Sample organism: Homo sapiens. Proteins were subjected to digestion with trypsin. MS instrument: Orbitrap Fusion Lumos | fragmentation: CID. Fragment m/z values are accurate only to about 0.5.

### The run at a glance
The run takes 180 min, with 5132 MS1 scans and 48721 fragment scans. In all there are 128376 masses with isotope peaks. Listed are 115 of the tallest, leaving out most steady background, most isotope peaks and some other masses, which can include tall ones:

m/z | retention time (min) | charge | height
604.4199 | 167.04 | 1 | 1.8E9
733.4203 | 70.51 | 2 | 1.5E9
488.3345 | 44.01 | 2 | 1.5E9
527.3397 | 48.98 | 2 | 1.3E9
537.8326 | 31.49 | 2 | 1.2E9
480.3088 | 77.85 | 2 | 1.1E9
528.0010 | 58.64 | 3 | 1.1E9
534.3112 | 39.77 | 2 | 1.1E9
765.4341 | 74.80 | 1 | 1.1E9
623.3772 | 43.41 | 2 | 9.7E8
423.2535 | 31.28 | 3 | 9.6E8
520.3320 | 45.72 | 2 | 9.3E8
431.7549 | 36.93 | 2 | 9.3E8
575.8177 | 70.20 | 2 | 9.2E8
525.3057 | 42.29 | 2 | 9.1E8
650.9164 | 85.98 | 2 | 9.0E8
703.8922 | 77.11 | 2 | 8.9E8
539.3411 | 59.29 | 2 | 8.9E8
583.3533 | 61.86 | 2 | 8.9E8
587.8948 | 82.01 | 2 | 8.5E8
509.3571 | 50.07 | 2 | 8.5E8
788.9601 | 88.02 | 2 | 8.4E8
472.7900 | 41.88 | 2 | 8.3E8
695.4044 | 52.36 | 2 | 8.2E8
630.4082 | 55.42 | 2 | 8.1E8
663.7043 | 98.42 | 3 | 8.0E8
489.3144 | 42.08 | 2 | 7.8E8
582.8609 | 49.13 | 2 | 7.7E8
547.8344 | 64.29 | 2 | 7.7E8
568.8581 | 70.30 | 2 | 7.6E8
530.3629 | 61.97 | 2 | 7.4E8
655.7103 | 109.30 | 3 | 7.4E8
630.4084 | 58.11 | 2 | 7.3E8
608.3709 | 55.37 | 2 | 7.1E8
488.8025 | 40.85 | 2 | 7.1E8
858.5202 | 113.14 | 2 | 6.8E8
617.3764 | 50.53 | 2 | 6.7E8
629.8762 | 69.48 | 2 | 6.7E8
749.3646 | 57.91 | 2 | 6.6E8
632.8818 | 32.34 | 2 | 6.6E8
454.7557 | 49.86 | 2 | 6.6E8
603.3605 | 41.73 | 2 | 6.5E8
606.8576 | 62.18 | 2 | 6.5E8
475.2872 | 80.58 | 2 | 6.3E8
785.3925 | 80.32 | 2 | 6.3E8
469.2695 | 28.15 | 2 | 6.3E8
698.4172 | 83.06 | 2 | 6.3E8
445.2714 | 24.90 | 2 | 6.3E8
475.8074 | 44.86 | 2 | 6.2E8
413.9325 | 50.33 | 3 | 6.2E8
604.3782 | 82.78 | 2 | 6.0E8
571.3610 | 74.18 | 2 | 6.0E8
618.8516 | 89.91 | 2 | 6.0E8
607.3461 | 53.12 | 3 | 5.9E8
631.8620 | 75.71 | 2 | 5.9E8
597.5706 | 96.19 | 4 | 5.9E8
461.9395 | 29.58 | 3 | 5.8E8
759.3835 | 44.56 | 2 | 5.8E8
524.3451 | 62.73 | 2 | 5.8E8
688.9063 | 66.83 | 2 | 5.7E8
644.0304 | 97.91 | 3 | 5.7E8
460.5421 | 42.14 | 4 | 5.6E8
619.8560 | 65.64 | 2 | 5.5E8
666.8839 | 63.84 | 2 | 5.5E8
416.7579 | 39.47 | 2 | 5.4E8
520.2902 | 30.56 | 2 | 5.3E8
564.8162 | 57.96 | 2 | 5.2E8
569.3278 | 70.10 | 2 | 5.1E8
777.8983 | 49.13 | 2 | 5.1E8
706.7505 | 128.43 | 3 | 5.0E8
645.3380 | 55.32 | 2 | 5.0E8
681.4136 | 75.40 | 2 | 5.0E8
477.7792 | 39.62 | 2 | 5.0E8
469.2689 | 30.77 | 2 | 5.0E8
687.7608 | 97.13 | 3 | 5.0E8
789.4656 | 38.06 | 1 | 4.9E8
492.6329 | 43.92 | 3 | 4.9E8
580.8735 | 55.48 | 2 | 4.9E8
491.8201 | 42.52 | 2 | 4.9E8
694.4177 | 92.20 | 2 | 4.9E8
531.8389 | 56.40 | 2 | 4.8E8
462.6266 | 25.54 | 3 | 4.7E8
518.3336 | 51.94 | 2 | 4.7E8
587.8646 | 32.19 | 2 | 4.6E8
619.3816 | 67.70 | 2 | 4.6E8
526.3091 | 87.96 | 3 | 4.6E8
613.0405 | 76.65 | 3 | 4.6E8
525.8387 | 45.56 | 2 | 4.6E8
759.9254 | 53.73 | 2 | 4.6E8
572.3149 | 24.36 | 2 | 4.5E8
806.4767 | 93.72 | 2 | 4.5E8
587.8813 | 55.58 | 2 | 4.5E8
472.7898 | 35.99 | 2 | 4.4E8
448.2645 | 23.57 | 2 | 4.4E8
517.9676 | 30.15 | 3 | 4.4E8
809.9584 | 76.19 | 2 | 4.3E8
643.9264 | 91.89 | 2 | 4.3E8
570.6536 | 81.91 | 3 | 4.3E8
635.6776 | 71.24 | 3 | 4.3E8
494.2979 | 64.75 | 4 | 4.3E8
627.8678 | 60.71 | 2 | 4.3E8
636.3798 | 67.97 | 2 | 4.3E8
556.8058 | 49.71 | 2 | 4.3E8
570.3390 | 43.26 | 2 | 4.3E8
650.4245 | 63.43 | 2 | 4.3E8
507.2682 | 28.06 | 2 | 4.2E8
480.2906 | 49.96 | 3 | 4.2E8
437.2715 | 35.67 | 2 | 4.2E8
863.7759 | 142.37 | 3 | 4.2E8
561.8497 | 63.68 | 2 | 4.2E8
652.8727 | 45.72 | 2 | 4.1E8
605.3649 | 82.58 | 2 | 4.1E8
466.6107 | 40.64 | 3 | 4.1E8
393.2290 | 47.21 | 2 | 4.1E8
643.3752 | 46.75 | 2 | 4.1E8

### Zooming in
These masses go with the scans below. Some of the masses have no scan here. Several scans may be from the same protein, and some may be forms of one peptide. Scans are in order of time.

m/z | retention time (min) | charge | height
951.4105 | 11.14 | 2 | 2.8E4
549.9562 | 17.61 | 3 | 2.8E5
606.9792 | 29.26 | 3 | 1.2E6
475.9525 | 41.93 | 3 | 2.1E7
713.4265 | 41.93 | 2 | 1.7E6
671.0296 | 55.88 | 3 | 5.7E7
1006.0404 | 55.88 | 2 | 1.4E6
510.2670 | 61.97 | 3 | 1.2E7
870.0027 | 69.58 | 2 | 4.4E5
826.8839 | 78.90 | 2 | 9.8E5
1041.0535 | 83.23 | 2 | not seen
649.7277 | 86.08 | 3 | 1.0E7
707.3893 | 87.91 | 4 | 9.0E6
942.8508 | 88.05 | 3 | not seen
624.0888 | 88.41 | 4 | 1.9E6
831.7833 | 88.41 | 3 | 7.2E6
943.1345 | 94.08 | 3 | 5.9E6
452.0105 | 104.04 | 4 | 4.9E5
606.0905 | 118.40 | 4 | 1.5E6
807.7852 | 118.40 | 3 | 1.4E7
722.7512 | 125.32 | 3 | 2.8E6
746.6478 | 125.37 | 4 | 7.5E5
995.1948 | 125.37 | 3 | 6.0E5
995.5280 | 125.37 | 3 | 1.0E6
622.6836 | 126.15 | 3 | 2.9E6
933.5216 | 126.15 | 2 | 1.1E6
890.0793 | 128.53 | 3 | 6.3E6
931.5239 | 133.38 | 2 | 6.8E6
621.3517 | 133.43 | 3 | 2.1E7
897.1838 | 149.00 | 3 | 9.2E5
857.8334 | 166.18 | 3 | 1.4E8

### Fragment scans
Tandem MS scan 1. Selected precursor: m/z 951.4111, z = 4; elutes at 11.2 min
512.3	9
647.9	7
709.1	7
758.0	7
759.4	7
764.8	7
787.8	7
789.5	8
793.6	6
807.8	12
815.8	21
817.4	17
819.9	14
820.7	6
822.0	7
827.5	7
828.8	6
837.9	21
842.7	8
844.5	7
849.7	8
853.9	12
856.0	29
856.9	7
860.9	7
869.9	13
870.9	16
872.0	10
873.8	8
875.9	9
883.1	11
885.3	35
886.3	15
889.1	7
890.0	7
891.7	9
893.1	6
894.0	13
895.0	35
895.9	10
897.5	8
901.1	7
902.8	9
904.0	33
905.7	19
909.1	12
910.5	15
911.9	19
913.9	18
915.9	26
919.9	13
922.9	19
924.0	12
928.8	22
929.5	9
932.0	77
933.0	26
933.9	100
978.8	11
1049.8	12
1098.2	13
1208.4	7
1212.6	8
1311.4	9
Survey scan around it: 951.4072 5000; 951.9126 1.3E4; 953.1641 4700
Best candidate: unassigned

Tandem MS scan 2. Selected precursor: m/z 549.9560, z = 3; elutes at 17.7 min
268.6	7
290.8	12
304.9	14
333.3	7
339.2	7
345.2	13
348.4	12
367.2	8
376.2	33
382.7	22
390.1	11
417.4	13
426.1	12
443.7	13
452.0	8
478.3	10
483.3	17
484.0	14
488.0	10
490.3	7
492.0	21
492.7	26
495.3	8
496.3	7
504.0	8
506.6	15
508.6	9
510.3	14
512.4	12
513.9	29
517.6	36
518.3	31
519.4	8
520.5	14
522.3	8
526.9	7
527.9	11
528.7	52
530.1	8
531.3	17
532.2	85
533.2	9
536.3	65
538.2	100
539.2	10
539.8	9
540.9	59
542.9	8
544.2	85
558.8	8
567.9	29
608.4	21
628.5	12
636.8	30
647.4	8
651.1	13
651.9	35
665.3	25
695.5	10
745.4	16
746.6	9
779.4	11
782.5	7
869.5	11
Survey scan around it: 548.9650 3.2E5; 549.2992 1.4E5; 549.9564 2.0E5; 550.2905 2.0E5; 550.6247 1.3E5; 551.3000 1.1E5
Best candidate: [+229.1629]-HQISSSNEC[+57.0215]K[+229.1629] (prob. 99%)
Protein: Microtubule-actin cross-linking factor 1, isoforms 1/2/3/4/5 (MACF1, Q9UPN3)
Fragment annotation:
* 268.6 = y2++
* 304.9 = b3++
* 333.3 = y3++
* 339.2 = a1
* 348.4 = b4++
* 367.2 = b1
* 376.2 = y1
* 478.3 = b2-NH3
* 495.3 = b2
* 536.3 = y2
* 544.2 = precursor-H2O+++
* 608.4 = b3
* 636.8 = b9++
* 647.4 = y3-H2O
* 665.3 = y3
* 695.5 = b4
* 779.4 = y4
* 782.5 = b5
* 869.5 = b6

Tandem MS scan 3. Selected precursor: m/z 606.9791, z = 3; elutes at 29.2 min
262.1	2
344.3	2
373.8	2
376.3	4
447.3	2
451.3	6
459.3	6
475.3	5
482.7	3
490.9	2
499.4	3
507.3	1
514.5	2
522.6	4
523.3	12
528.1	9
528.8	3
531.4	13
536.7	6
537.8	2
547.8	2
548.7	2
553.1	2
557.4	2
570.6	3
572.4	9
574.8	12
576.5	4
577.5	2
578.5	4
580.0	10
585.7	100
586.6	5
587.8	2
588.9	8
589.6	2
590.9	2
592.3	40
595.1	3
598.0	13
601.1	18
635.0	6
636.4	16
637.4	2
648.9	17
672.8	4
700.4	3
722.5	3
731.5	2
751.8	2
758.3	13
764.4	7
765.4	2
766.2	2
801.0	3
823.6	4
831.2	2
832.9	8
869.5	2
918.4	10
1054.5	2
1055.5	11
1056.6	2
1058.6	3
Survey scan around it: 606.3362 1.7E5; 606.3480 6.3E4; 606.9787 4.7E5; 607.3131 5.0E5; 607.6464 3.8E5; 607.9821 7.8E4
Best candidate: [+229.1629]-SSAPGEC[+57.0215]HQIM[+15.9949]K[+229.1629] (prob. 99%)
Protein: Microtubule-actin cross-linking factor 1, isoforms 1/2/3/4/5 (MACF1, Q9UPN3)
Fragment annotation:
* 475.3 = b3
* 523.3 = y2
* 528.1 = b8++
* 531.4 = y6++
* 572.4 = b4
* 592.3 = b9++
* 601.1 = precursor-H2O+++
* 636.4 = y3
* 637.4 = y3 13C
* 648.9 = b10++
* 672.8 = y9++
* 722.5 = b11++
* 758.3 = b6
* 764.4 = y4
* 765.4 = y4 13C
* 918.4 = b7
* 1055.5 = b8
* 1056.6 = b8 13C

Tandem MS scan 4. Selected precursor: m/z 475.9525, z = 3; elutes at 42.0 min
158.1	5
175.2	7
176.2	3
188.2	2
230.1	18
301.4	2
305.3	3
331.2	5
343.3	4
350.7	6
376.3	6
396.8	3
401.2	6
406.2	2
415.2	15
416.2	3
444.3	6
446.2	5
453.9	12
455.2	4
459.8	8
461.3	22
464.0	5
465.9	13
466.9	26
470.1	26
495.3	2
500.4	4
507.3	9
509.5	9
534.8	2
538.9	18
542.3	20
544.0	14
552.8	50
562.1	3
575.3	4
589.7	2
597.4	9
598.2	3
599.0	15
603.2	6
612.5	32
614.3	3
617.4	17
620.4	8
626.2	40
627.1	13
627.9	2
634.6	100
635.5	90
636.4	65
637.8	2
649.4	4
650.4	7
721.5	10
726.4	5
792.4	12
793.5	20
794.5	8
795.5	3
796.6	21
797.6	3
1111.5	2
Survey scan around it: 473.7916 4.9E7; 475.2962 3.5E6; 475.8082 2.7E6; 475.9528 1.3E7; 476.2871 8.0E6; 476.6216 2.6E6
Best candidate: [+229.1629]-LK[+229.1629]ETSSFR (prob. 99%)
Protein: Microtubule-actin cross-linking factor 1, isoforms 1/2/3/4/5 (MACF1, Q9UPN3)
Fragment annotation:
* 158.1 = y1-NH3
* 175.2 = y1
* 343.3 = b1
* 415.2 = b3++
* 465.9 = b4++
* 470.1 = precursor-H2O+++
* 509.5 = b5++
* 542.3 = y7++
* 544.0 = b6-H2O++
* 552.8 = b6++
* 597.4 = y5
* 598.2 = y5 13C
* 617.4 = b7-H2O++
* 626.2 = b7++
* 726.4 = y6

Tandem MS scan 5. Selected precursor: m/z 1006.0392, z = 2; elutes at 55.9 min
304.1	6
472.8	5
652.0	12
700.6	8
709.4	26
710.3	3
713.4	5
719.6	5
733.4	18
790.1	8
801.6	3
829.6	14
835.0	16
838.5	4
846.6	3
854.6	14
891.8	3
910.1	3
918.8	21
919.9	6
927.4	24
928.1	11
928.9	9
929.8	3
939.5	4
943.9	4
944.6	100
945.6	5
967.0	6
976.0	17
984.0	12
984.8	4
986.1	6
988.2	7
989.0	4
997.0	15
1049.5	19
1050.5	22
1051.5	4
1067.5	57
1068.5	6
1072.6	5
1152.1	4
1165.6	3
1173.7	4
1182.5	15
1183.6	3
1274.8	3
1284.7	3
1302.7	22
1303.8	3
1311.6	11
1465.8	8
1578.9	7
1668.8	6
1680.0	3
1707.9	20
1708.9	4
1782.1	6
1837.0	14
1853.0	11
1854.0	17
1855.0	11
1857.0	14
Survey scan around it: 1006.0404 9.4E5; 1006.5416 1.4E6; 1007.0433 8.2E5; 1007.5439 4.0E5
Best candidate: [+229.1629]-LK[+229.1629]EDQTEYLEER (prob. 99%)
Protein: Heat shock protein HSP 90-beta (HSP90AB1, P08238) (or a close relative)
Fragment annotation:
* 304.1 = y2
* 652.0 = b7++
* 700.6 = b2
* 709.4 = y5
* 710.3 = y5 13C
* 733.4 = b8++
* 790.1 = b9++
* 801.6 = a3
* 829.6 = b3
* 835.0 = y11++
* 838.5 = y6
* 854.6 = b10++
* 939.5 = y7
* 944.6 = b4
* 945.6 = b4 13C
* 997.0 = precursor-H2O++
* 1049.5 = y8-H2O
* 1050.5 = y8-NH3
* 1051.5 = y8-NH3 13C
* 1067.5 = y8
* 1068.5 = y8 13C
* 1072.6 = b5
* 1165.6 = y9-NH3
* 1173.7 = b6
* 1182.5 = y9
* 1183.6 = y9 13C
* 1274.8 = a7
* 1284.7 = b7-H2O
* 1302.7 = b7
* 1303.8 = b7 13C
* 1311.6 = y10
* 1465.8 = b8
* 1578.9 = b9
* 1668.8 = y11
* 1680.0 = a10
* 1707.9 = b10
* 1708.9 = b10 13C
* 1837.0 = b11

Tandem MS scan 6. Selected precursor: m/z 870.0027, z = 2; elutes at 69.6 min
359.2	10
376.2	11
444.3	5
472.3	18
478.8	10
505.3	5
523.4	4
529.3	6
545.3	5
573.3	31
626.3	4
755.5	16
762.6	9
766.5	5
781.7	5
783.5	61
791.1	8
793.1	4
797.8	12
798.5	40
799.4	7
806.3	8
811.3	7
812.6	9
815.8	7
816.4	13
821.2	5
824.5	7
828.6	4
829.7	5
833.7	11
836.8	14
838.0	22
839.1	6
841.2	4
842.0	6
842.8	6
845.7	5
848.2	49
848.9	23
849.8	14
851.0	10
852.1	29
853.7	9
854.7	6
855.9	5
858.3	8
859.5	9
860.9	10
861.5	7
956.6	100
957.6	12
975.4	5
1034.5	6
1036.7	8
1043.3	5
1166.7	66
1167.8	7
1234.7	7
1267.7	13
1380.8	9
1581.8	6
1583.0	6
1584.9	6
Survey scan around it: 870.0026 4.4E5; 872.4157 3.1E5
Best candidate: [+229.1629]-ELTPLPPQEEK[+229.1629] (prob. 99%)
Protein: GRB10-interacting GYF protein 1 (GIGYF1, O75420)
Fragment annotation:
* 359.2 = b1
* 376.2 = y1
* 444.3 = a2
* 472.3 = b2
* 478.8 = y6++
* 505.3 = y2
* 545.3 = a3
* 573.3 = b3
* 762.6 = y4
* 766.5 = b5-NH3
* 783.5 = b5
* 859.5 = y5
* 860.9 = precursor-H2O++
* 956.6 = y6
* 957.6 = y6 13C
* 1166.7 = y8
* 1167.8 = y8 13C
* 1234.7 = b9
* 1267.7 = y9
* 1380.8 = y10

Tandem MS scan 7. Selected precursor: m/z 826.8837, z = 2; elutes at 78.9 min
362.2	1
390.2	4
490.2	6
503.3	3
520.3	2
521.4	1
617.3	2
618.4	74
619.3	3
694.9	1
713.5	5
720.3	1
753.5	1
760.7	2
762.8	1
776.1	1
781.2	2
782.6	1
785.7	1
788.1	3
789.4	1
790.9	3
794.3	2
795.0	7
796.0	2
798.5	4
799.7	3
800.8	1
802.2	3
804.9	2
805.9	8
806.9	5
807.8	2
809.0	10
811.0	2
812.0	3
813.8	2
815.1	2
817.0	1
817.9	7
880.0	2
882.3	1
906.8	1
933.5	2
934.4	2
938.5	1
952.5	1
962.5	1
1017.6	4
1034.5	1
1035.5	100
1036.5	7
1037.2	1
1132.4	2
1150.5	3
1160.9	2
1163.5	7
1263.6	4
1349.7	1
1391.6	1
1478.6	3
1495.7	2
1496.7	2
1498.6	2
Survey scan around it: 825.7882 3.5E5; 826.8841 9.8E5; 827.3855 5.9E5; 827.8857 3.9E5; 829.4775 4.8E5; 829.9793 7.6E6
Best candidate: [+229.1629]-C[+57.0215]LDPSMTEWER (prob. 99%)
Protein: G patch domain-containing protein 1 (GPATCH1, Q9BRR8)
Fragment annotation:
* 390.2 = b1
* 490.2 = y3
* 503.3 = b2
* 618.4 = b3
* 619.3 = y4
* 817.9 = precursor-H2O++
* 933.5 = b6
* 1034.5 = b7
* 1035.5 = y8
* 1036.5 = y8 13C
* 1150.5 = y9
* 1163.5 = b8
* 1263.6 = y10
* 1478.6 = b10

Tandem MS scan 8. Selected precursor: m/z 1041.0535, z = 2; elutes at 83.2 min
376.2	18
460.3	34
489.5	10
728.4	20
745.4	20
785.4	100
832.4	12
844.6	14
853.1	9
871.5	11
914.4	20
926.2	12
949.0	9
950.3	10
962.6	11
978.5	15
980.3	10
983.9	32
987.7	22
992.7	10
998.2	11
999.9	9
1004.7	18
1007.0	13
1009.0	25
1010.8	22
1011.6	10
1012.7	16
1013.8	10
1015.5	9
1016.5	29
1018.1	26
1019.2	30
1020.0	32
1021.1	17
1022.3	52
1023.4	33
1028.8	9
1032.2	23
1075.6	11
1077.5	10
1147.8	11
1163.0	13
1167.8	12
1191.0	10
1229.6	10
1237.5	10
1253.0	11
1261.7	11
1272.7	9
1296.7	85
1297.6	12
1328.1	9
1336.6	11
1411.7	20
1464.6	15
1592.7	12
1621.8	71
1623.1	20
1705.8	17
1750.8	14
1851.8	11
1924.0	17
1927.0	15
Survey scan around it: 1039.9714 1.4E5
Best candidate: [+229.1629]-TEPIDEYC[+57.0215]VQQLK[+229.1629] (prob. 99%)
Protein: Heat shock protein HSP 90-beta (HSP90AB1, P08238) (or a close relative)
Fragment annotation:
* 376.2 = y1
* 460.3 = b2
* 728.4 = y4-NH3
* 745.4 = y4
* 785.4 = b5
* 844.6 = y5
* 914.4 = b6
* 1004.7 = y6
* 1032.2 = precursor-H2O++
* 1077.5 = b7
* 1167.8 = y7
* 1237.5 = b8
* 1296.7 = y8
* 1297.6 = y8 13C
* 1336.6 = b9
* 1411.7 = y9
* 1464.6 = b10
* 1592.7 = b11
* 1621.8 = y11
* 1705.8 = b12
* 1750.8 = y12

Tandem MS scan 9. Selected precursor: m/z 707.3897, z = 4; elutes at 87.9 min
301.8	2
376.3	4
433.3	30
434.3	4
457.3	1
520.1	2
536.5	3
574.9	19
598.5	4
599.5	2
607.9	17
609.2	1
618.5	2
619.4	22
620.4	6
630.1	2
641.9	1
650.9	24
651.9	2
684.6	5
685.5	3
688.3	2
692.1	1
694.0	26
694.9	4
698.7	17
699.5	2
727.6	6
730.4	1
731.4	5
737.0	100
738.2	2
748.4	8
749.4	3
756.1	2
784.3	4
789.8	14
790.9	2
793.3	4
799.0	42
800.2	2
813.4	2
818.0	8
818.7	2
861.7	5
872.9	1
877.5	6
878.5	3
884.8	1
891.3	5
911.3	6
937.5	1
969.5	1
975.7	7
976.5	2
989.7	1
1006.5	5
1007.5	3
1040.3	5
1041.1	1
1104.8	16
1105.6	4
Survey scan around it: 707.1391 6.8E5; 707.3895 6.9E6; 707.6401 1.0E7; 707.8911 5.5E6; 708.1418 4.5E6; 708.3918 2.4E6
Best candidate: [+229.1629]-IK[+229.1629]LPQGYHPNDVEEEWGK[+229.1629] (prob. 99%)
Protein: Microtubule-actin cross-linking factor 1, isoforms 1/2/3/4/5 (MACF1, Q9UPN3)
Fragment annotation:
* 376.3 = y1
* 433.3 = y2
* 434.3 = y2 13C
* 574.9 = b11+++
* 607.9 = b12+++
* 619.4 = y3
* 620.4 = y3 13C
* 650.9 = b13+++
* 694.0 = b14+++
* 698.7 = b8++
* 731.4 = y4-NH3
* 737.0 = b15+++
* 748.4 = y4
* 749.4 = y4 13C
* 799.0 = b16+++
* 818.0 = b17+++
* 861.7 = b11++
* 877.5 = y5
* 878.5 = y5 13C
* 975.7 = b13++
* 1006.5 = y6
* 1040.3 = b14++
* 1104.8 = b15++

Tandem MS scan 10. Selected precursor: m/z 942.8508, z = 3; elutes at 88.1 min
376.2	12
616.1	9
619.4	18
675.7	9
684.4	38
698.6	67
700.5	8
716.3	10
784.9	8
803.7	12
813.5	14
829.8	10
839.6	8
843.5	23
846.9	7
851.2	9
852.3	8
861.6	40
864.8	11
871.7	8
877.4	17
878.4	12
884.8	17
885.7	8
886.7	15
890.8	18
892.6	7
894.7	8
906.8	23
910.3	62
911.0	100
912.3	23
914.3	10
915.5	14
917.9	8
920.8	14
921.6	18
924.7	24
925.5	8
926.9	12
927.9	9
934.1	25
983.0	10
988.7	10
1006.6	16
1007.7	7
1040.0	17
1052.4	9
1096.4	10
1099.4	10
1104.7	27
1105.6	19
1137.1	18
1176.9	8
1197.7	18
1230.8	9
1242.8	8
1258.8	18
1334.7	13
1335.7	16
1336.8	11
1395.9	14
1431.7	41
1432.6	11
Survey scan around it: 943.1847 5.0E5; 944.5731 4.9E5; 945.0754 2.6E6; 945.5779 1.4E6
Same neutral mass as scan 9, in a different charge state and at about the same time. The peaks in common include scan 9's b8++, b11++, b14++, b15++, y1, y3, y5 and y6.
Best candidate: [+229.1629]-IK[+229.1629]LPQGYHPNDVEEEWGK[+229.1629] (prob. 99%)
Protein: Microtubule-actin cross-linking factor 1, isoforms 1/2/3/4/5 (MACF1, Q9UPN3)
Fragment annotation:
* 376.2 = y1
* 619.4 = y3
* 698.6 = b8++
* 700.5 = b2
* 716.3 = y10++
* 784.9 = y11++
* 813.5 = b3
* 861.6 = b11++
* 877.4 = y5
* 892.6 = b4-H2O
* 911.0 = b12++
* 1006.6 = y6
* 1040.0 = b14++
* 1104.7 = b15++
* 1197.7 = b16++
* 1230.8 = a7
* 1242.8 = y17++
* 1258.8 = b7
* 1334.7 = y9
* 1395.9 = b8
* 1431.7 = y10
* 1432.6 = y10 13C

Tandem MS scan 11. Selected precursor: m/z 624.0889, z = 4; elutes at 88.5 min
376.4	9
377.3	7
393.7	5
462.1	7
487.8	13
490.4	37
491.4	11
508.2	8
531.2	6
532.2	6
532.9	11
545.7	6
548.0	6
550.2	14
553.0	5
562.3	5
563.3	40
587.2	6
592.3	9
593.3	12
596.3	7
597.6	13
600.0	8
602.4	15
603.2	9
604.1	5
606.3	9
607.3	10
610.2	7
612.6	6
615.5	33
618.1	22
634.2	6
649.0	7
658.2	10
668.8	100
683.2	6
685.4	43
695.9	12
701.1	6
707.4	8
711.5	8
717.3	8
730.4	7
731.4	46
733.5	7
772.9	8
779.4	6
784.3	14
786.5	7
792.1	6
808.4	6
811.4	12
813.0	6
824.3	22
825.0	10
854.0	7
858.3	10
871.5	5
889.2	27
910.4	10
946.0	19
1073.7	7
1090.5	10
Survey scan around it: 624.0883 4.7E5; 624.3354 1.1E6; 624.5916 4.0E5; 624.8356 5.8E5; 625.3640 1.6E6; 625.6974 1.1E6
Best candidate: [+229.1629]-K[+229.1629]SIDEMNNAWENLNK[+229.1629] (prob. 98%)
Protein: Microtubule-actin cross-linking factor 1, isoforms 1/2/3/4/5 (MACF1, Q9UPN3)
Fragment annotation:
* 376.4 = y1
* 490.4 = y2
* 491.4 = y2 13C
* 695.9 = b8++
* 717.3 = y4
* 731.4 = b9++
* 824.3 = b10++
* 854.0 = y12++
* 889.2 = b11++
* 910.4 = y13++
* 946.0 = b12++

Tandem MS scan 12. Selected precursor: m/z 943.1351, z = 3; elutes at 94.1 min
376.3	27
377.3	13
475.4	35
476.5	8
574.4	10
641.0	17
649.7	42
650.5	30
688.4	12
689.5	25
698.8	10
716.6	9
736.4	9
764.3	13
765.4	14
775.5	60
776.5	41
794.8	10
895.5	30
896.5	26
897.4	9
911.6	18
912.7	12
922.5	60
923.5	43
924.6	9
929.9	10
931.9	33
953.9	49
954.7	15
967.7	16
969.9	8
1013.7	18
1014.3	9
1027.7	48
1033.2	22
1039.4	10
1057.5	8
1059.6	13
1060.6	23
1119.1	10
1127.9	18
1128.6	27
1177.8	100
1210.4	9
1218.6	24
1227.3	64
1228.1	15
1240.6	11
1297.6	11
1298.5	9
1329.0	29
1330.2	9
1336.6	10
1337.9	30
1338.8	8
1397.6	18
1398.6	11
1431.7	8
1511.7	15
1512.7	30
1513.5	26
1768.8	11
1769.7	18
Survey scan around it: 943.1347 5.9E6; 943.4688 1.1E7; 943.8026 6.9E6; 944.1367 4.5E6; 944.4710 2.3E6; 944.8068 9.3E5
Best candidate: [+229.1629]-FC[+57.0215]NIMGSSNGVDQEHFSNVVK[+229.1629] (prob. 99%)
Protein: Tropomodulin-3 (TMOD3, Q9NYL9)
Fragment annotation:
* 376.3 = y1
* 475.4 = y2
* 476.5 = y2 13C
* 574.4 = y3
* 649.7 = b10++
* 688.4 = y4
* 698.8 = b11++
* 716.6 = y10++
* 736.4 = a4
* 775.5 = y5
* 794.8 = y12++
* 922.5 = y6
* 923.5 = y6 13C
* 953.9 = b15++
* 1039.4 = b7
* 1059.6 = y7
* 1127.9 = b18++
* 1240.6 = b9
* 1297.6 = b10
* 1298.5 = b10 13C
* 1431.7 = y10
* 1511.7 = b12
* 1768.8 = b14

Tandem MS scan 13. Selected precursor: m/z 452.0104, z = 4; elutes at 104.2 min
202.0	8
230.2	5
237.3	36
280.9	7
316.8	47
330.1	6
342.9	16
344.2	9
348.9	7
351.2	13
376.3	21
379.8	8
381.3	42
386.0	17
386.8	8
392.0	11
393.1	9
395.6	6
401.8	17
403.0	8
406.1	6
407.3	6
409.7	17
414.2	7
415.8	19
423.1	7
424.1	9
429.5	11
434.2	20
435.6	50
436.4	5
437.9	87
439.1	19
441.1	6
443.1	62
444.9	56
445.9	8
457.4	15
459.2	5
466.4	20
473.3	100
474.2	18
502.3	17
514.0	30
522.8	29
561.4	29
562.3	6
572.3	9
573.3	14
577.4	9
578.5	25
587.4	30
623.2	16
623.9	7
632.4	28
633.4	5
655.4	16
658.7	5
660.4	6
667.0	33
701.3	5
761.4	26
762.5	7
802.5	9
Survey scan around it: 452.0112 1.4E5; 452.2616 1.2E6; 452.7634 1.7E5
Best candidate: [+229.1629]-AFLAELEQNSPK[+229.1629] (prob. 99%)
Protein: Microtubule-actin cross-linking factor 1, isoforms 1/2/3/4/5 (MACF1, Q9UPN3)
Fragment annotation:
* 237.3 = y2++
* 280.9 = y3++
* 376.3 = y1
* 401.8 = y5++
* 437.9 = b6++
* 466.4 = y6++
* 473.3 = y2
* 474.2 = y2 13C
* 502.3 = b7++
* 522.8 = y7++
* 561.4 = b3
* 562.3 = b3 13C
* 587.4 = y8++
* 623.2 = y9++ or b9++
* 632.4 = b4
* 633.4 = b4 13C
* 667.0 = b10++
* 761.4 = b5
* 762.5 = b5 13C
* 802.5 = y5

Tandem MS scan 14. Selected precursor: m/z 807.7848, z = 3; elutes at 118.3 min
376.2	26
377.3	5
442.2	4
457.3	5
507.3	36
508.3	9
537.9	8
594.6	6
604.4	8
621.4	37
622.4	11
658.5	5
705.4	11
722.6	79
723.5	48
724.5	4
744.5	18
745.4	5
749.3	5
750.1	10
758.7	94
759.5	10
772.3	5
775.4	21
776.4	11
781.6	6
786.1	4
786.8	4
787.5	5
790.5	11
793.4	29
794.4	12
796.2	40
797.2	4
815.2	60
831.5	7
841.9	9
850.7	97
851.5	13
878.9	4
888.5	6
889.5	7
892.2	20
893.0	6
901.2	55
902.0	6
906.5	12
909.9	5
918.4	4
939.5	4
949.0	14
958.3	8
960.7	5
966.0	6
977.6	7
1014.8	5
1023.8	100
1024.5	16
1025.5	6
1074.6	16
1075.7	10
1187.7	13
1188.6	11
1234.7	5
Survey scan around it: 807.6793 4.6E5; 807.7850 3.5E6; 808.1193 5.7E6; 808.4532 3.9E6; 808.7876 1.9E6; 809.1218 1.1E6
Best candidate: [+229.1629]-QVSSLSSGVIQEALATNMK[+229.1629] (prob. 99%)
Protein: Microtubule-actin cross-linking factor 1, isoforms 1/2/3/4/5 (MACF1, Q9UPN3)
Fragment annotation:
* 376.2 = y1
* 377.3 = y1 13C
* 457.3 = b2
* 507.3 = y2
* 508.3 = y2 13C
* 537.9 = b9++
* 604.4 = y3-NH3
* 621.4 = y3
* 622.4 = y3 13C
* 658.5 = b11++
* 705.4 = y4-NH3
* 722.6 = y4 or b12++
* 744.5 = b5
* 745.4 = b5 13C
* 758.7 = b13++
* 775.4 = y5-H2O
* 793.4 = y5
* 794.4 = y5 13C
* 796.2 = y13++
* 815.2 = b14++
* 831.5 = b6
* 850.7 = b15++
* 888.5 = y6-H2O
* 892.2 = b16-H2O++
* 901.2 = b16++
* 906.5 = y6
* 918.4 = b7
* 939.5 = y16++
* 949.0 = b17-H2O++
* 977.6 = y7
* 1023.8 = b18++
* 1074.6 = b9
* 1075.7 = b9 13C
* 1187.7 = b10
* 1188.6 = b10 13C
* 1234.7 = y9

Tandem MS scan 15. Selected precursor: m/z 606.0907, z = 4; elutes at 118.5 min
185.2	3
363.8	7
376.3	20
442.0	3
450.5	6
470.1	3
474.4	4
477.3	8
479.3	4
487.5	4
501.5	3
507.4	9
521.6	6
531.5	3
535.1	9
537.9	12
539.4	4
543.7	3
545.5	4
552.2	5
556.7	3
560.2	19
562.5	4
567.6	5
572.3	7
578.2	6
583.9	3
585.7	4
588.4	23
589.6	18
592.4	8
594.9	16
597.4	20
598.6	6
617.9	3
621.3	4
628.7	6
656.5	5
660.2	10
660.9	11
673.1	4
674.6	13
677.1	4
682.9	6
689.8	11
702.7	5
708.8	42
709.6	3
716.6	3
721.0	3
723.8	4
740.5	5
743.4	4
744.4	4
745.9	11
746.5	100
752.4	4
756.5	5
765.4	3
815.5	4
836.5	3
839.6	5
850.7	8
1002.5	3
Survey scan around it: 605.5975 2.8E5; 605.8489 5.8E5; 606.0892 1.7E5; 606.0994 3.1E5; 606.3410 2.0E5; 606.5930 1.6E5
Same neutral mass as scan 14, at another charge and at about the same time. Shared peaks include scan 14's b5, b9++, y1, y2 and y3.
Best candidate: [+229.1629]-QVSSLSSGVIQEALATNMK[+229.1629] (prob. 90%)
Protein: Microtubule-actin cross-linking factor 1, isoforms 1/2/3/4/5 (MACF1, Q9UPN3)
Fragment annotation:
* 376.3 = y1
* 507.4 = y2
* 537.9 = b9++
* 617.9 = y9++
* 621.3 = y3
* 674.6 = y10++
* 744.4 = b5
* 752.4 = y12++
* 839.6 = y14++

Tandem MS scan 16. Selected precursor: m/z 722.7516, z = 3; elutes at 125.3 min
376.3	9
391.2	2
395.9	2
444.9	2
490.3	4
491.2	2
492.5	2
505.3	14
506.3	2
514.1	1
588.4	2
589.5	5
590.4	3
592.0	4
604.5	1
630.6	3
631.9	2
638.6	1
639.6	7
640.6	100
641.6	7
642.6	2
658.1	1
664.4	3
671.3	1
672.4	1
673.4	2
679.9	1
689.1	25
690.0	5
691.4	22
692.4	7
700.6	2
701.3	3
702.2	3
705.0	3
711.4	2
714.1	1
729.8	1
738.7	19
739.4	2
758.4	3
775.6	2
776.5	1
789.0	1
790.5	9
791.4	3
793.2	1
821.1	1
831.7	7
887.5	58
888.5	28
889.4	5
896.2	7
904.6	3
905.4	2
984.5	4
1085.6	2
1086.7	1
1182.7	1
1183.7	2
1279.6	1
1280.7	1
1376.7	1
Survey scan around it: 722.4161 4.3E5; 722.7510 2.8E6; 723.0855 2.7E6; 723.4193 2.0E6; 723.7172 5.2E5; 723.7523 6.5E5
Best candidate: [+229.1629]-C[+57.0215]VVLGEPPPVVVWEK[+229.1629] (prob. 99%)
Protein: Obscurin-like protein 1 (OBSL1, O75147)
Fragment annotation:
* 376.3 = y1
* 505.3 = y2
* 506.3 = y2 13C
* 588.4 = b3
* 592.0 = y8++
* 630.6 = b10-H2O++
* 640.6 = y9++
* 689.1 = b11++
* 691.4 = y3
* 692.4 = y3 13C
* 705.0 = y10++
* 738.7 = b12++
* 758.4 = b5
* 790.5 = y4
* 791.4 = y4 13C
* 831.7 = b13++
* 887.5 = b6
* 888.5 = b6 13C
* 896.2 = b14++
* 984.5 = b7
* 1085.6 = y7
* 1182.7 = y8

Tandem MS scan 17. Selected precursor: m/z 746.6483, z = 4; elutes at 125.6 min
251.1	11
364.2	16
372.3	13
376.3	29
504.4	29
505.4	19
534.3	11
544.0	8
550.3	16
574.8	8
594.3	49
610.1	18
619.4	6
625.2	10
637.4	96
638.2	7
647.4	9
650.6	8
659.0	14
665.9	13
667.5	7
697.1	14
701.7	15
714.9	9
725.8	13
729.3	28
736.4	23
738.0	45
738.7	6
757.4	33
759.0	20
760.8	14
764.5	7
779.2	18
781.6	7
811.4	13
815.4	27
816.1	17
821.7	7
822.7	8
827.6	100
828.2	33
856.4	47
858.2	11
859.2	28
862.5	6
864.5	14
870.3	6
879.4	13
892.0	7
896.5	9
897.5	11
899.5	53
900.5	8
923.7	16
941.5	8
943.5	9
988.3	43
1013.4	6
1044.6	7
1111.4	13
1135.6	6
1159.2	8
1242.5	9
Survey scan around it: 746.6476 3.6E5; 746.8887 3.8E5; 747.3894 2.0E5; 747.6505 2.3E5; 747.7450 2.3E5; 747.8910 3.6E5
Best candidate: [+229.1629]-DK[+229.1629]EISADLADLSEELDNYQK[+229.1629] (prob. 99%)
Protein: Neuropilin and tolloid-like protein 2 (NETO2, Q8NC67)
Fragment annotation:
* 376.3 = y1
* 504.4 = y2
* 665.9 = b8++
* 667.5 = y3
* 701.7 = b9++
* 759.0 = b10++
* 764.5 = y4-NH3
* 781.6 = y4
* 815.4 = b11++
* 827.6 = y12++
* 859.2 = b12++
* 879.4 = y5-NH3
* 896.5 = y5
* 923.7 = b13++
* 941.5 = y14++
* 988.3 = b14++
* 1044.6 = b15++
* 1159.2 = b17++

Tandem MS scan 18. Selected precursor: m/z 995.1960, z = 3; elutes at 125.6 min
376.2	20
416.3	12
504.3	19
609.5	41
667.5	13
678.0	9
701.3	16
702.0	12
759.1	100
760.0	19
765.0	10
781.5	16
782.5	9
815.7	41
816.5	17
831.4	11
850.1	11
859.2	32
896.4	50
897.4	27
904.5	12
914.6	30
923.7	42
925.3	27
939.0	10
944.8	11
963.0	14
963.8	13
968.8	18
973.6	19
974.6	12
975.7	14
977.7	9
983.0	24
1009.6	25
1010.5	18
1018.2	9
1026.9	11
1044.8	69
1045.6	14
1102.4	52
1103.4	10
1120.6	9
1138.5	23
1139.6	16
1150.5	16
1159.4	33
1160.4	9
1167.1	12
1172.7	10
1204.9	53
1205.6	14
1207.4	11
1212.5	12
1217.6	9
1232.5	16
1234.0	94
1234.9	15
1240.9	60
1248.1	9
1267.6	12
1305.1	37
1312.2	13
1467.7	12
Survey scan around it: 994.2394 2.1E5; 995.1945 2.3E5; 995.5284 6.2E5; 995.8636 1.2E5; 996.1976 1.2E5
The same neutral mass as scan 17, at another charge and at about the same time. Shared peaks include scan 17's b13++, b15++, b17++, y1, y2, y3, y4 and y5.
Best candidate: [+229.1629]-DK[+229.1629]EISADLADLSEELDNYQK[+229.1629] (prob. 99%)
Protein: Neuropilin and tolloid-like protein 2 (NETO2, Q8NC67)
Fragment annotation:
* 376.2 = y1
* 416.3 = b3++
* 504.3 = y2
* 609.5 = b7++
* 667.5 = y3
* 678.0 = y9++
* 701.3 = b9++
* 759.1 = b10++
* 781.5 = y4
* 782.5 = y4 13C
* 815.7 = b11++
* 831.4 = b3
* 850.1 = b12-H2O++
* 859.2 = b12++
* 896.4 = y5
* 897.4 = y5 13C
* 914.6 = b13-H2O++
* 923.7 = b13++
* 1009.6 = y6
* 1010.5 = y6 13C
* 1044.8 = b15++
* 1102.4 = b16++ or b6
* 1120.6 = y7-H2O
* 1138.5 = y7
* 1139.6 = y7 13C
* 1159.4 = b17++
* 1217.6 = b7
* 1240.9 = b18++
* 1267.6 = y8
* 1305.1 = b19++
* 1467.7 = y10

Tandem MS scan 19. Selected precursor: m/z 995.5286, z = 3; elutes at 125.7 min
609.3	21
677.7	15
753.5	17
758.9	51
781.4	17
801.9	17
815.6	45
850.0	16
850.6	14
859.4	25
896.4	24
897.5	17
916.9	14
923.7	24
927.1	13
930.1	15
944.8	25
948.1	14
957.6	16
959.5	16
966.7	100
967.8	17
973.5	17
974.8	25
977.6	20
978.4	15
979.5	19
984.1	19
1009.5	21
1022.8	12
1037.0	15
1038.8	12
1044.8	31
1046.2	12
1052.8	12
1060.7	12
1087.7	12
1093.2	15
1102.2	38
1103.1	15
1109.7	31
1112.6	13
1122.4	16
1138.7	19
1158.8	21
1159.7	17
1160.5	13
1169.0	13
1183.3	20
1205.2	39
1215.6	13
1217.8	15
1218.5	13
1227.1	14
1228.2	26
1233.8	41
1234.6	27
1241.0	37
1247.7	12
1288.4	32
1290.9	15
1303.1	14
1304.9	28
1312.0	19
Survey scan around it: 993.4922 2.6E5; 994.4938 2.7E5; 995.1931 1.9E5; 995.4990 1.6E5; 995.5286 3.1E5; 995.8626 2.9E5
Best candidate: [+229.1629]-DK[+229.1629]EISADLADLSEELDNYQK[+229.1629] as its M+1 isotope (prob. 99%)
Protein: Neuropilin and tolloid-like protein 2 (NETO2, Q8NC67)
Fragment annotation:
* 609.3 = b7++
* 758.9 = b10++
* 781.4 = y4
* 815.6 = b11++
* 896.4 = y5
* 897.5 = y5 13C
* 923.7 = b13++
* 1009.5 = y6
* 1044.8 = b15++
* 1102.2 = b16++
* 1138.7 = y7
* 1241.0 = b18++
* 1304.9 = b19++

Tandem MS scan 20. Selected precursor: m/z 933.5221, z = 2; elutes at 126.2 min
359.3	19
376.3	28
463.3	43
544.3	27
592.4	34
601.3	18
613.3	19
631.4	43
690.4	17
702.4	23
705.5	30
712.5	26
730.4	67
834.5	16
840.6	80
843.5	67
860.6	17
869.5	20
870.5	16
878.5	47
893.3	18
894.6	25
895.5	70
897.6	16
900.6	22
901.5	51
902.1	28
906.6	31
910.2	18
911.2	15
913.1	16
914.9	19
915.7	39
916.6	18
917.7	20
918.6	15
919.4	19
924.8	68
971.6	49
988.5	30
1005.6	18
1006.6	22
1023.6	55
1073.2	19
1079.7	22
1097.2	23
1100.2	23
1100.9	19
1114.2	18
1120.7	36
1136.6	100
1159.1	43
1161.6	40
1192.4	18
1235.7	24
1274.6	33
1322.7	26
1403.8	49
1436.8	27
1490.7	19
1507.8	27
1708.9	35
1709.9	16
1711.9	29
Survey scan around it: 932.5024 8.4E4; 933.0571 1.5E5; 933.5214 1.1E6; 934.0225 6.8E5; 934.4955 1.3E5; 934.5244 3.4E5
Best candidate: [+229.1629]-EANSVLQW[+3.9949]LESK[+229.1629] (prob. 90%)
Protein: Microtubule-actin cross-linking factor 1, isoforms 1/2/3/4/5 (MACF1, Q9UPN3)
Fragment annotation:
* 359.3 = b1
* 376.3 = y1
* 463.3 = y2
* 544.3 = b3
* 592.4 = y3
* 613.3 = b4-H2O
* 631.4 = b4
* 702.4 = a5
* 705.5 = y4
* 712.5 = b5-H2O
* 730.4 = b5
* 843.5 = b6
* 878.5 = y5-NH3
* 895.5 = y5
* 924.8 = precursor-H2O++
* 971.6 = b7
* 1005.6 = y6-H2O
* 1006.6 = y6-NH3
* 1023.6 = y6
* 1136.6 = y7
* 1161.6 = b8
* 1235.7 = y8
* 1274.6 = b9
* 1322.7 = y9
* 1403.8 = b10
* 1436.8 = y10
* 1490.7 = b11
* 1507.8 = y11

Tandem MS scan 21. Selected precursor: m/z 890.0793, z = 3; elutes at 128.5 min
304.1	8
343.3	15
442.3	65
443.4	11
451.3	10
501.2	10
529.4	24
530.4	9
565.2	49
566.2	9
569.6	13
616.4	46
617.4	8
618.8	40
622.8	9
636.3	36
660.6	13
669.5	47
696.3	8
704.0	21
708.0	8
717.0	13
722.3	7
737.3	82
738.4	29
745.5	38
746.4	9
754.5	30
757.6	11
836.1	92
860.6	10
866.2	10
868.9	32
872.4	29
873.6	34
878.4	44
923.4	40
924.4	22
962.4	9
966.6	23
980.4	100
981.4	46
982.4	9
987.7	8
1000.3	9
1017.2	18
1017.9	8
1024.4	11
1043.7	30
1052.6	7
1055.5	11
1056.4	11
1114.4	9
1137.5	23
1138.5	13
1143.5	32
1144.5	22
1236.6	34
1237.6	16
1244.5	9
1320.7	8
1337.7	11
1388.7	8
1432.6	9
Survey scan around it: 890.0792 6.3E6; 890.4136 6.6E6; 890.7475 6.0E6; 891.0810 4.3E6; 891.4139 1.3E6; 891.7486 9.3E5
Best candidate: [+229.1629]-LVSSPC[+57.0215]C[+47.9847]IVTSTYGWTANM[+15.9949]ER (prob. 85%); else something else (prob. 15%)
Protein: Heat shock protein HSP 90-beta (HSP90AB1, P08238)
Fragment annotation:
* 304.1 = y2
* 343.3 = b1
* 442.3 = b2
* 443.4 = b2 13C
* 451.3 = y3
* 529.4 = b3
* 530.4 = b3 13C
* 565.2 = y4
* 566.2 = y4 13C
* 616.4 = b4
* 617.4 = b4 13C
* 618.8 = b9++
* 622.8 = y10++
* 636.3 = y5
* 669.5 = b10++
* 704.0 = b11-H2O++
* 708.0 = y12-H2O++
* 717.0 = y12++
* 737.3 = y6
* 738.4 = y6 13C
* 754.5 = b12-H2O++
* 836.1 = b13-H2O++
* 873.6 = b14++
* 923.4 = y7
* 924.4 = y7 13C
* 962.4 = y8-H2O
* 966.6 = b15++
* 980.4 = y8
* 981.4 = y8 13C
* 1017.2 = b16++
* 1017.9 = y17-H2O++
* 1024.4 = b7
* 1043.7 = b17-H2O++
* 1052.6 = b17++
* 1114.4 = y19++
* 1137.5 = b8
* 1138.5 = b8 13C
* 1143.5 = y9
* 1144.5 = y9 13C
* 1236.6 = b9
* 1237.6 = b9 13C
* 1244.5 = y10
* 1337.7 = b10
* 1432.6 = y12

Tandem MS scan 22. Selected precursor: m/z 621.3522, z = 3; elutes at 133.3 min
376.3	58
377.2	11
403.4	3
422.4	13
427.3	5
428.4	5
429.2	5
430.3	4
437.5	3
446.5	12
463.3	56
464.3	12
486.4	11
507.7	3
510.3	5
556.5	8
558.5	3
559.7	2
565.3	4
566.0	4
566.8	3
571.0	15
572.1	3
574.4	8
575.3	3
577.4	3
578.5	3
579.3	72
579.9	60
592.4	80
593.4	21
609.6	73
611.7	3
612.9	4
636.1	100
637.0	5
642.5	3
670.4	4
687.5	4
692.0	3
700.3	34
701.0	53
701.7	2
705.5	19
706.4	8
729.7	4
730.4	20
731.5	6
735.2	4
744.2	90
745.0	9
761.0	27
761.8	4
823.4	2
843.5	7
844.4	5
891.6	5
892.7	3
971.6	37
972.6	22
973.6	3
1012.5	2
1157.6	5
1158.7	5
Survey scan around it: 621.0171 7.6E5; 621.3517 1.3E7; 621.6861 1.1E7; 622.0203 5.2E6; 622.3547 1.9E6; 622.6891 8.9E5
Compared with scan 20, the neutral mass is about 3.99 Da lighter. Recurring here: scan 20's b5, b6, b7, y1, y2, y3 and y4. Moved by the same mass: that scan's b8 to 1157.6, y5 to 891.6.
Best candidate: [+229.1629]-EANSVLQWLESK[+229.1629] (prob. 99%)
Protein: Microtubule-actin cross-linking factor 1, isoforms 1/2/3/4/5 (MACF1, Q9UPN3)
Fragment annotation:
* 376.3 = y1
* 377.2 = y1 13C
* 422.4 = b6++
* 446.5 = y5++
* 463.3 = y2
* 464.3 = y2 13C
* 486.4 = b7++
* 510.3 = y6++
* 574.4 = y3-H2O
* 579.3 = b8++
* 592.4 = y3
* 593.4 = y3 13C
* 636.1 = b9++
* 687.5 = y4-H2O
* 700.3 = b10++
* 705.5 = y4
* 706.4 = y4 13C
* 730.4 = b5
* 731.5 = b5 13C
* 744.2 = b11++
* 843.5 = b6
* 844.4 = b6 13C
* 891.6 = y5
* 892.7 = y5 13C
* 971.6 = b7
* 972.6 = b7 13C
* 1157.6 = b8

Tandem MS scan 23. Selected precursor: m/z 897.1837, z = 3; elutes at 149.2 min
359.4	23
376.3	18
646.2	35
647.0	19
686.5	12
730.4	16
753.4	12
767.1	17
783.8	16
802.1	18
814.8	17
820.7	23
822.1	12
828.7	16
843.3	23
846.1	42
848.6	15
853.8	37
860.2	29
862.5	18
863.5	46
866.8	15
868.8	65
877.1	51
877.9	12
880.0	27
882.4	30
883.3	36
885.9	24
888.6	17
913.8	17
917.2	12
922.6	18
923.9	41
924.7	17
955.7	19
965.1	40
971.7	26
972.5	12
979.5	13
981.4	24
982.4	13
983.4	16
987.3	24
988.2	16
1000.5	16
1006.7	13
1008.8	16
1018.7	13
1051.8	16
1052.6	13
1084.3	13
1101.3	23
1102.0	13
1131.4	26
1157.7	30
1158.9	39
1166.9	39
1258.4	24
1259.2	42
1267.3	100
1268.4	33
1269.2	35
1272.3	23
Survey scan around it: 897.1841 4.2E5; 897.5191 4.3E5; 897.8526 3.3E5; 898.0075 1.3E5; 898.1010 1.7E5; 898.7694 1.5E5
Relative to scan 22, this peptide measures about 827.49 Da heavier. Recurring here: that scan's b5, b7 and y1. Shifted by that mass, divided by the ion's charge: scan 22's y5++ to 860.2 (y10++ here), y6++ to 923.9 (y11++ here).
Best candidate: [+229.1629]-EANSVLQWLESK[+229.1629]EEVLK[+229.1629] (prob. 99%)
Protein: Microtubule-actin cross-linking factor 1, isoforms 1/2/3/4/5 (MACF1, Q9UPN3)
Fragment annotation:
* 376.3 = y1
* 646.2 = y7++
* 730.4 = b5
* 767.1 = y9++
* 860.2 = y10++
* 922.6 = b12++
* 923.9 = y11++
* 971.7 = b7
* 972.5 = b7 13C
* 987.3 = b13++
* 1051.8 = b14++
* 1101.3 = b15++
* 1157.7 = b8 or b16++

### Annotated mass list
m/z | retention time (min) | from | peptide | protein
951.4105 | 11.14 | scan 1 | not assigned | -
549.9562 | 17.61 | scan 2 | [+229.1629]-HQISSSNEC[+57.0215]K[+229.1629] | MACF1
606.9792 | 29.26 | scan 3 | [+229.1629]-SSAPGEC[+57.0215]HQIM[+15.9949]K[+229.1629] | MACF1
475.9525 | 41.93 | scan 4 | [+229.1629]-LK[+229.1629]ETSSFR | MACF1
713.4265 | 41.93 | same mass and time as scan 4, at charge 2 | [+229.1629]-LK[+229.1629]ETSSFR | MACF1
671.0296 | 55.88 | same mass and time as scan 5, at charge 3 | [+229.1629]-LK[+229.1629]EDQTEYLEER | HSP90AB1 (or a close relative)
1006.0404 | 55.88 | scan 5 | [+229.1629]-LK[+229.1629]EDQTEYLEER | HSP90AB1 (or a close relative)
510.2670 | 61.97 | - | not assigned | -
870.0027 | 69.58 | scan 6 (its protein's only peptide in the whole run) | [+229.1629]-ELTPLPPQEEK[+229.1629] | GIGYF1 (rests on one peptide)
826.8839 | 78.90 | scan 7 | [+229.1629]-C[+57.0215]LDPSMTEWER | GPATCH1
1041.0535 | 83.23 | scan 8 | [+229.1629]-TEPIDEYC[+57.0215]VQQLK[+229.1629] | HSP90AB1 (or a close relative)
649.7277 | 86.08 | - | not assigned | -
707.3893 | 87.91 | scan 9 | [+229.1629]-IK[+229.1629]LPQGYHPNDVEEEWGK[+229.1629] | MACF1
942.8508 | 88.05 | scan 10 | [+229.1629]-IK[+229.1629]LPQGYHPNDVEEEWGK[+229.1629] | MACF1
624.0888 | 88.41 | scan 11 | [+229.1629]-K[+229.1629]SIDEMNNAWENLNK[+229.1629] | MACF1
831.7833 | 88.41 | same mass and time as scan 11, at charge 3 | [+229.1629]-K[+229.1629]SIDEMNNAWENLNK[+229.1629] | MACF1
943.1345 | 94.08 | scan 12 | [+229.1629]-FC[+57.0215]NIMGSSNGVDQEHFSNVVK[+229.1629] | TMOD3
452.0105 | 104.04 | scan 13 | [+229.1629]-AFLAELEQNSPK[+229.1629] | MACF1
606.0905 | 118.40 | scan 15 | [+229.1629]-QVSSLSSGVIQEALATNMK[+229.1629] | MACF1
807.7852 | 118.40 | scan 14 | [+229.1629]-QVSSLSSGVIQEALATNMK[+229.1629] | MACF1
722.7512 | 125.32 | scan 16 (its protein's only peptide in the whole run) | [+229.1629]-C[+57.0215]VVLGEPPPVVVWEK[+229.1629] | OBSL1 (rests on one peptide)
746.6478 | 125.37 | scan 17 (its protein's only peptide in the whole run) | [+229.1629]-DK[+229.1629]EISADLADLSEELDNYQK[+229.1629] | NETO2 (rests on one peptide)
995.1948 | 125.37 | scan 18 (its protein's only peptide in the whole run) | [+229.1629]-DK[+229.1629]EISADLADLSEELDNYQK[+229.1629] | NETO2 (rests on one peptide)
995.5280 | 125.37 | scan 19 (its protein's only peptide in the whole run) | [+229.1629]-DK[+229.1629]EISADLADLSEELDNYQK[+229.1629] as its M+1 isotope | NETO2 (rests on one peptide)
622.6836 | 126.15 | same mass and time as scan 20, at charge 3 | [+229.1629]-EANSVLQW[+3.9949]LESK[+229.1629] | MACF1
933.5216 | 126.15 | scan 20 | [+229.1629]-EANSVLQW[+3.9949]LESK[+229.1629] | MACF1
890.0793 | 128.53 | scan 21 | [+229.1629]-LVSSPC[+57.0215]C[+47.9847]IVTSTYGWTANM[+15.9949]ER | HSP90AB1
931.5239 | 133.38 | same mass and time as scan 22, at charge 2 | [+229.1629]-EANSVLQWLESK[+229.1629] | MACF1
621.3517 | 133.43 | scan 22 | [+229.1629]-EANSVLQWLESK[+229.1629] | MACF1
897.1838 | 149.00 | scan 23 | [+229.1629]-EANSVLQWLESK[+229.1629]EEVLK[+229.1629] | MACF1
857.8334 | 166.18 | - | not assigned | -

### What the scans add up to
- Scans 2, 3, 4, 9, 10, 11, 13, 14, 15, 20, 22 and 23: 9 peptides of Microtubule-actin cross-linking factor 1, isoforms 1/2/3/4/5 (MACF1, Q9UPN3). These scans cover residues 390-407, 668-675, 980-991, 3165-3174, 4139-4157, 4473-4489, 4512-4523 and 6085-6099 of its 7388 residues.
- Scans 5, 8 and 21: 3 peptides of Heat shock protein HSP 90-beta (HSP90AB1, P08238). These scans cover residues 185-196, 514-526 and 584-604 of its 724 residues. 2 of the peptides could also come from a close relative.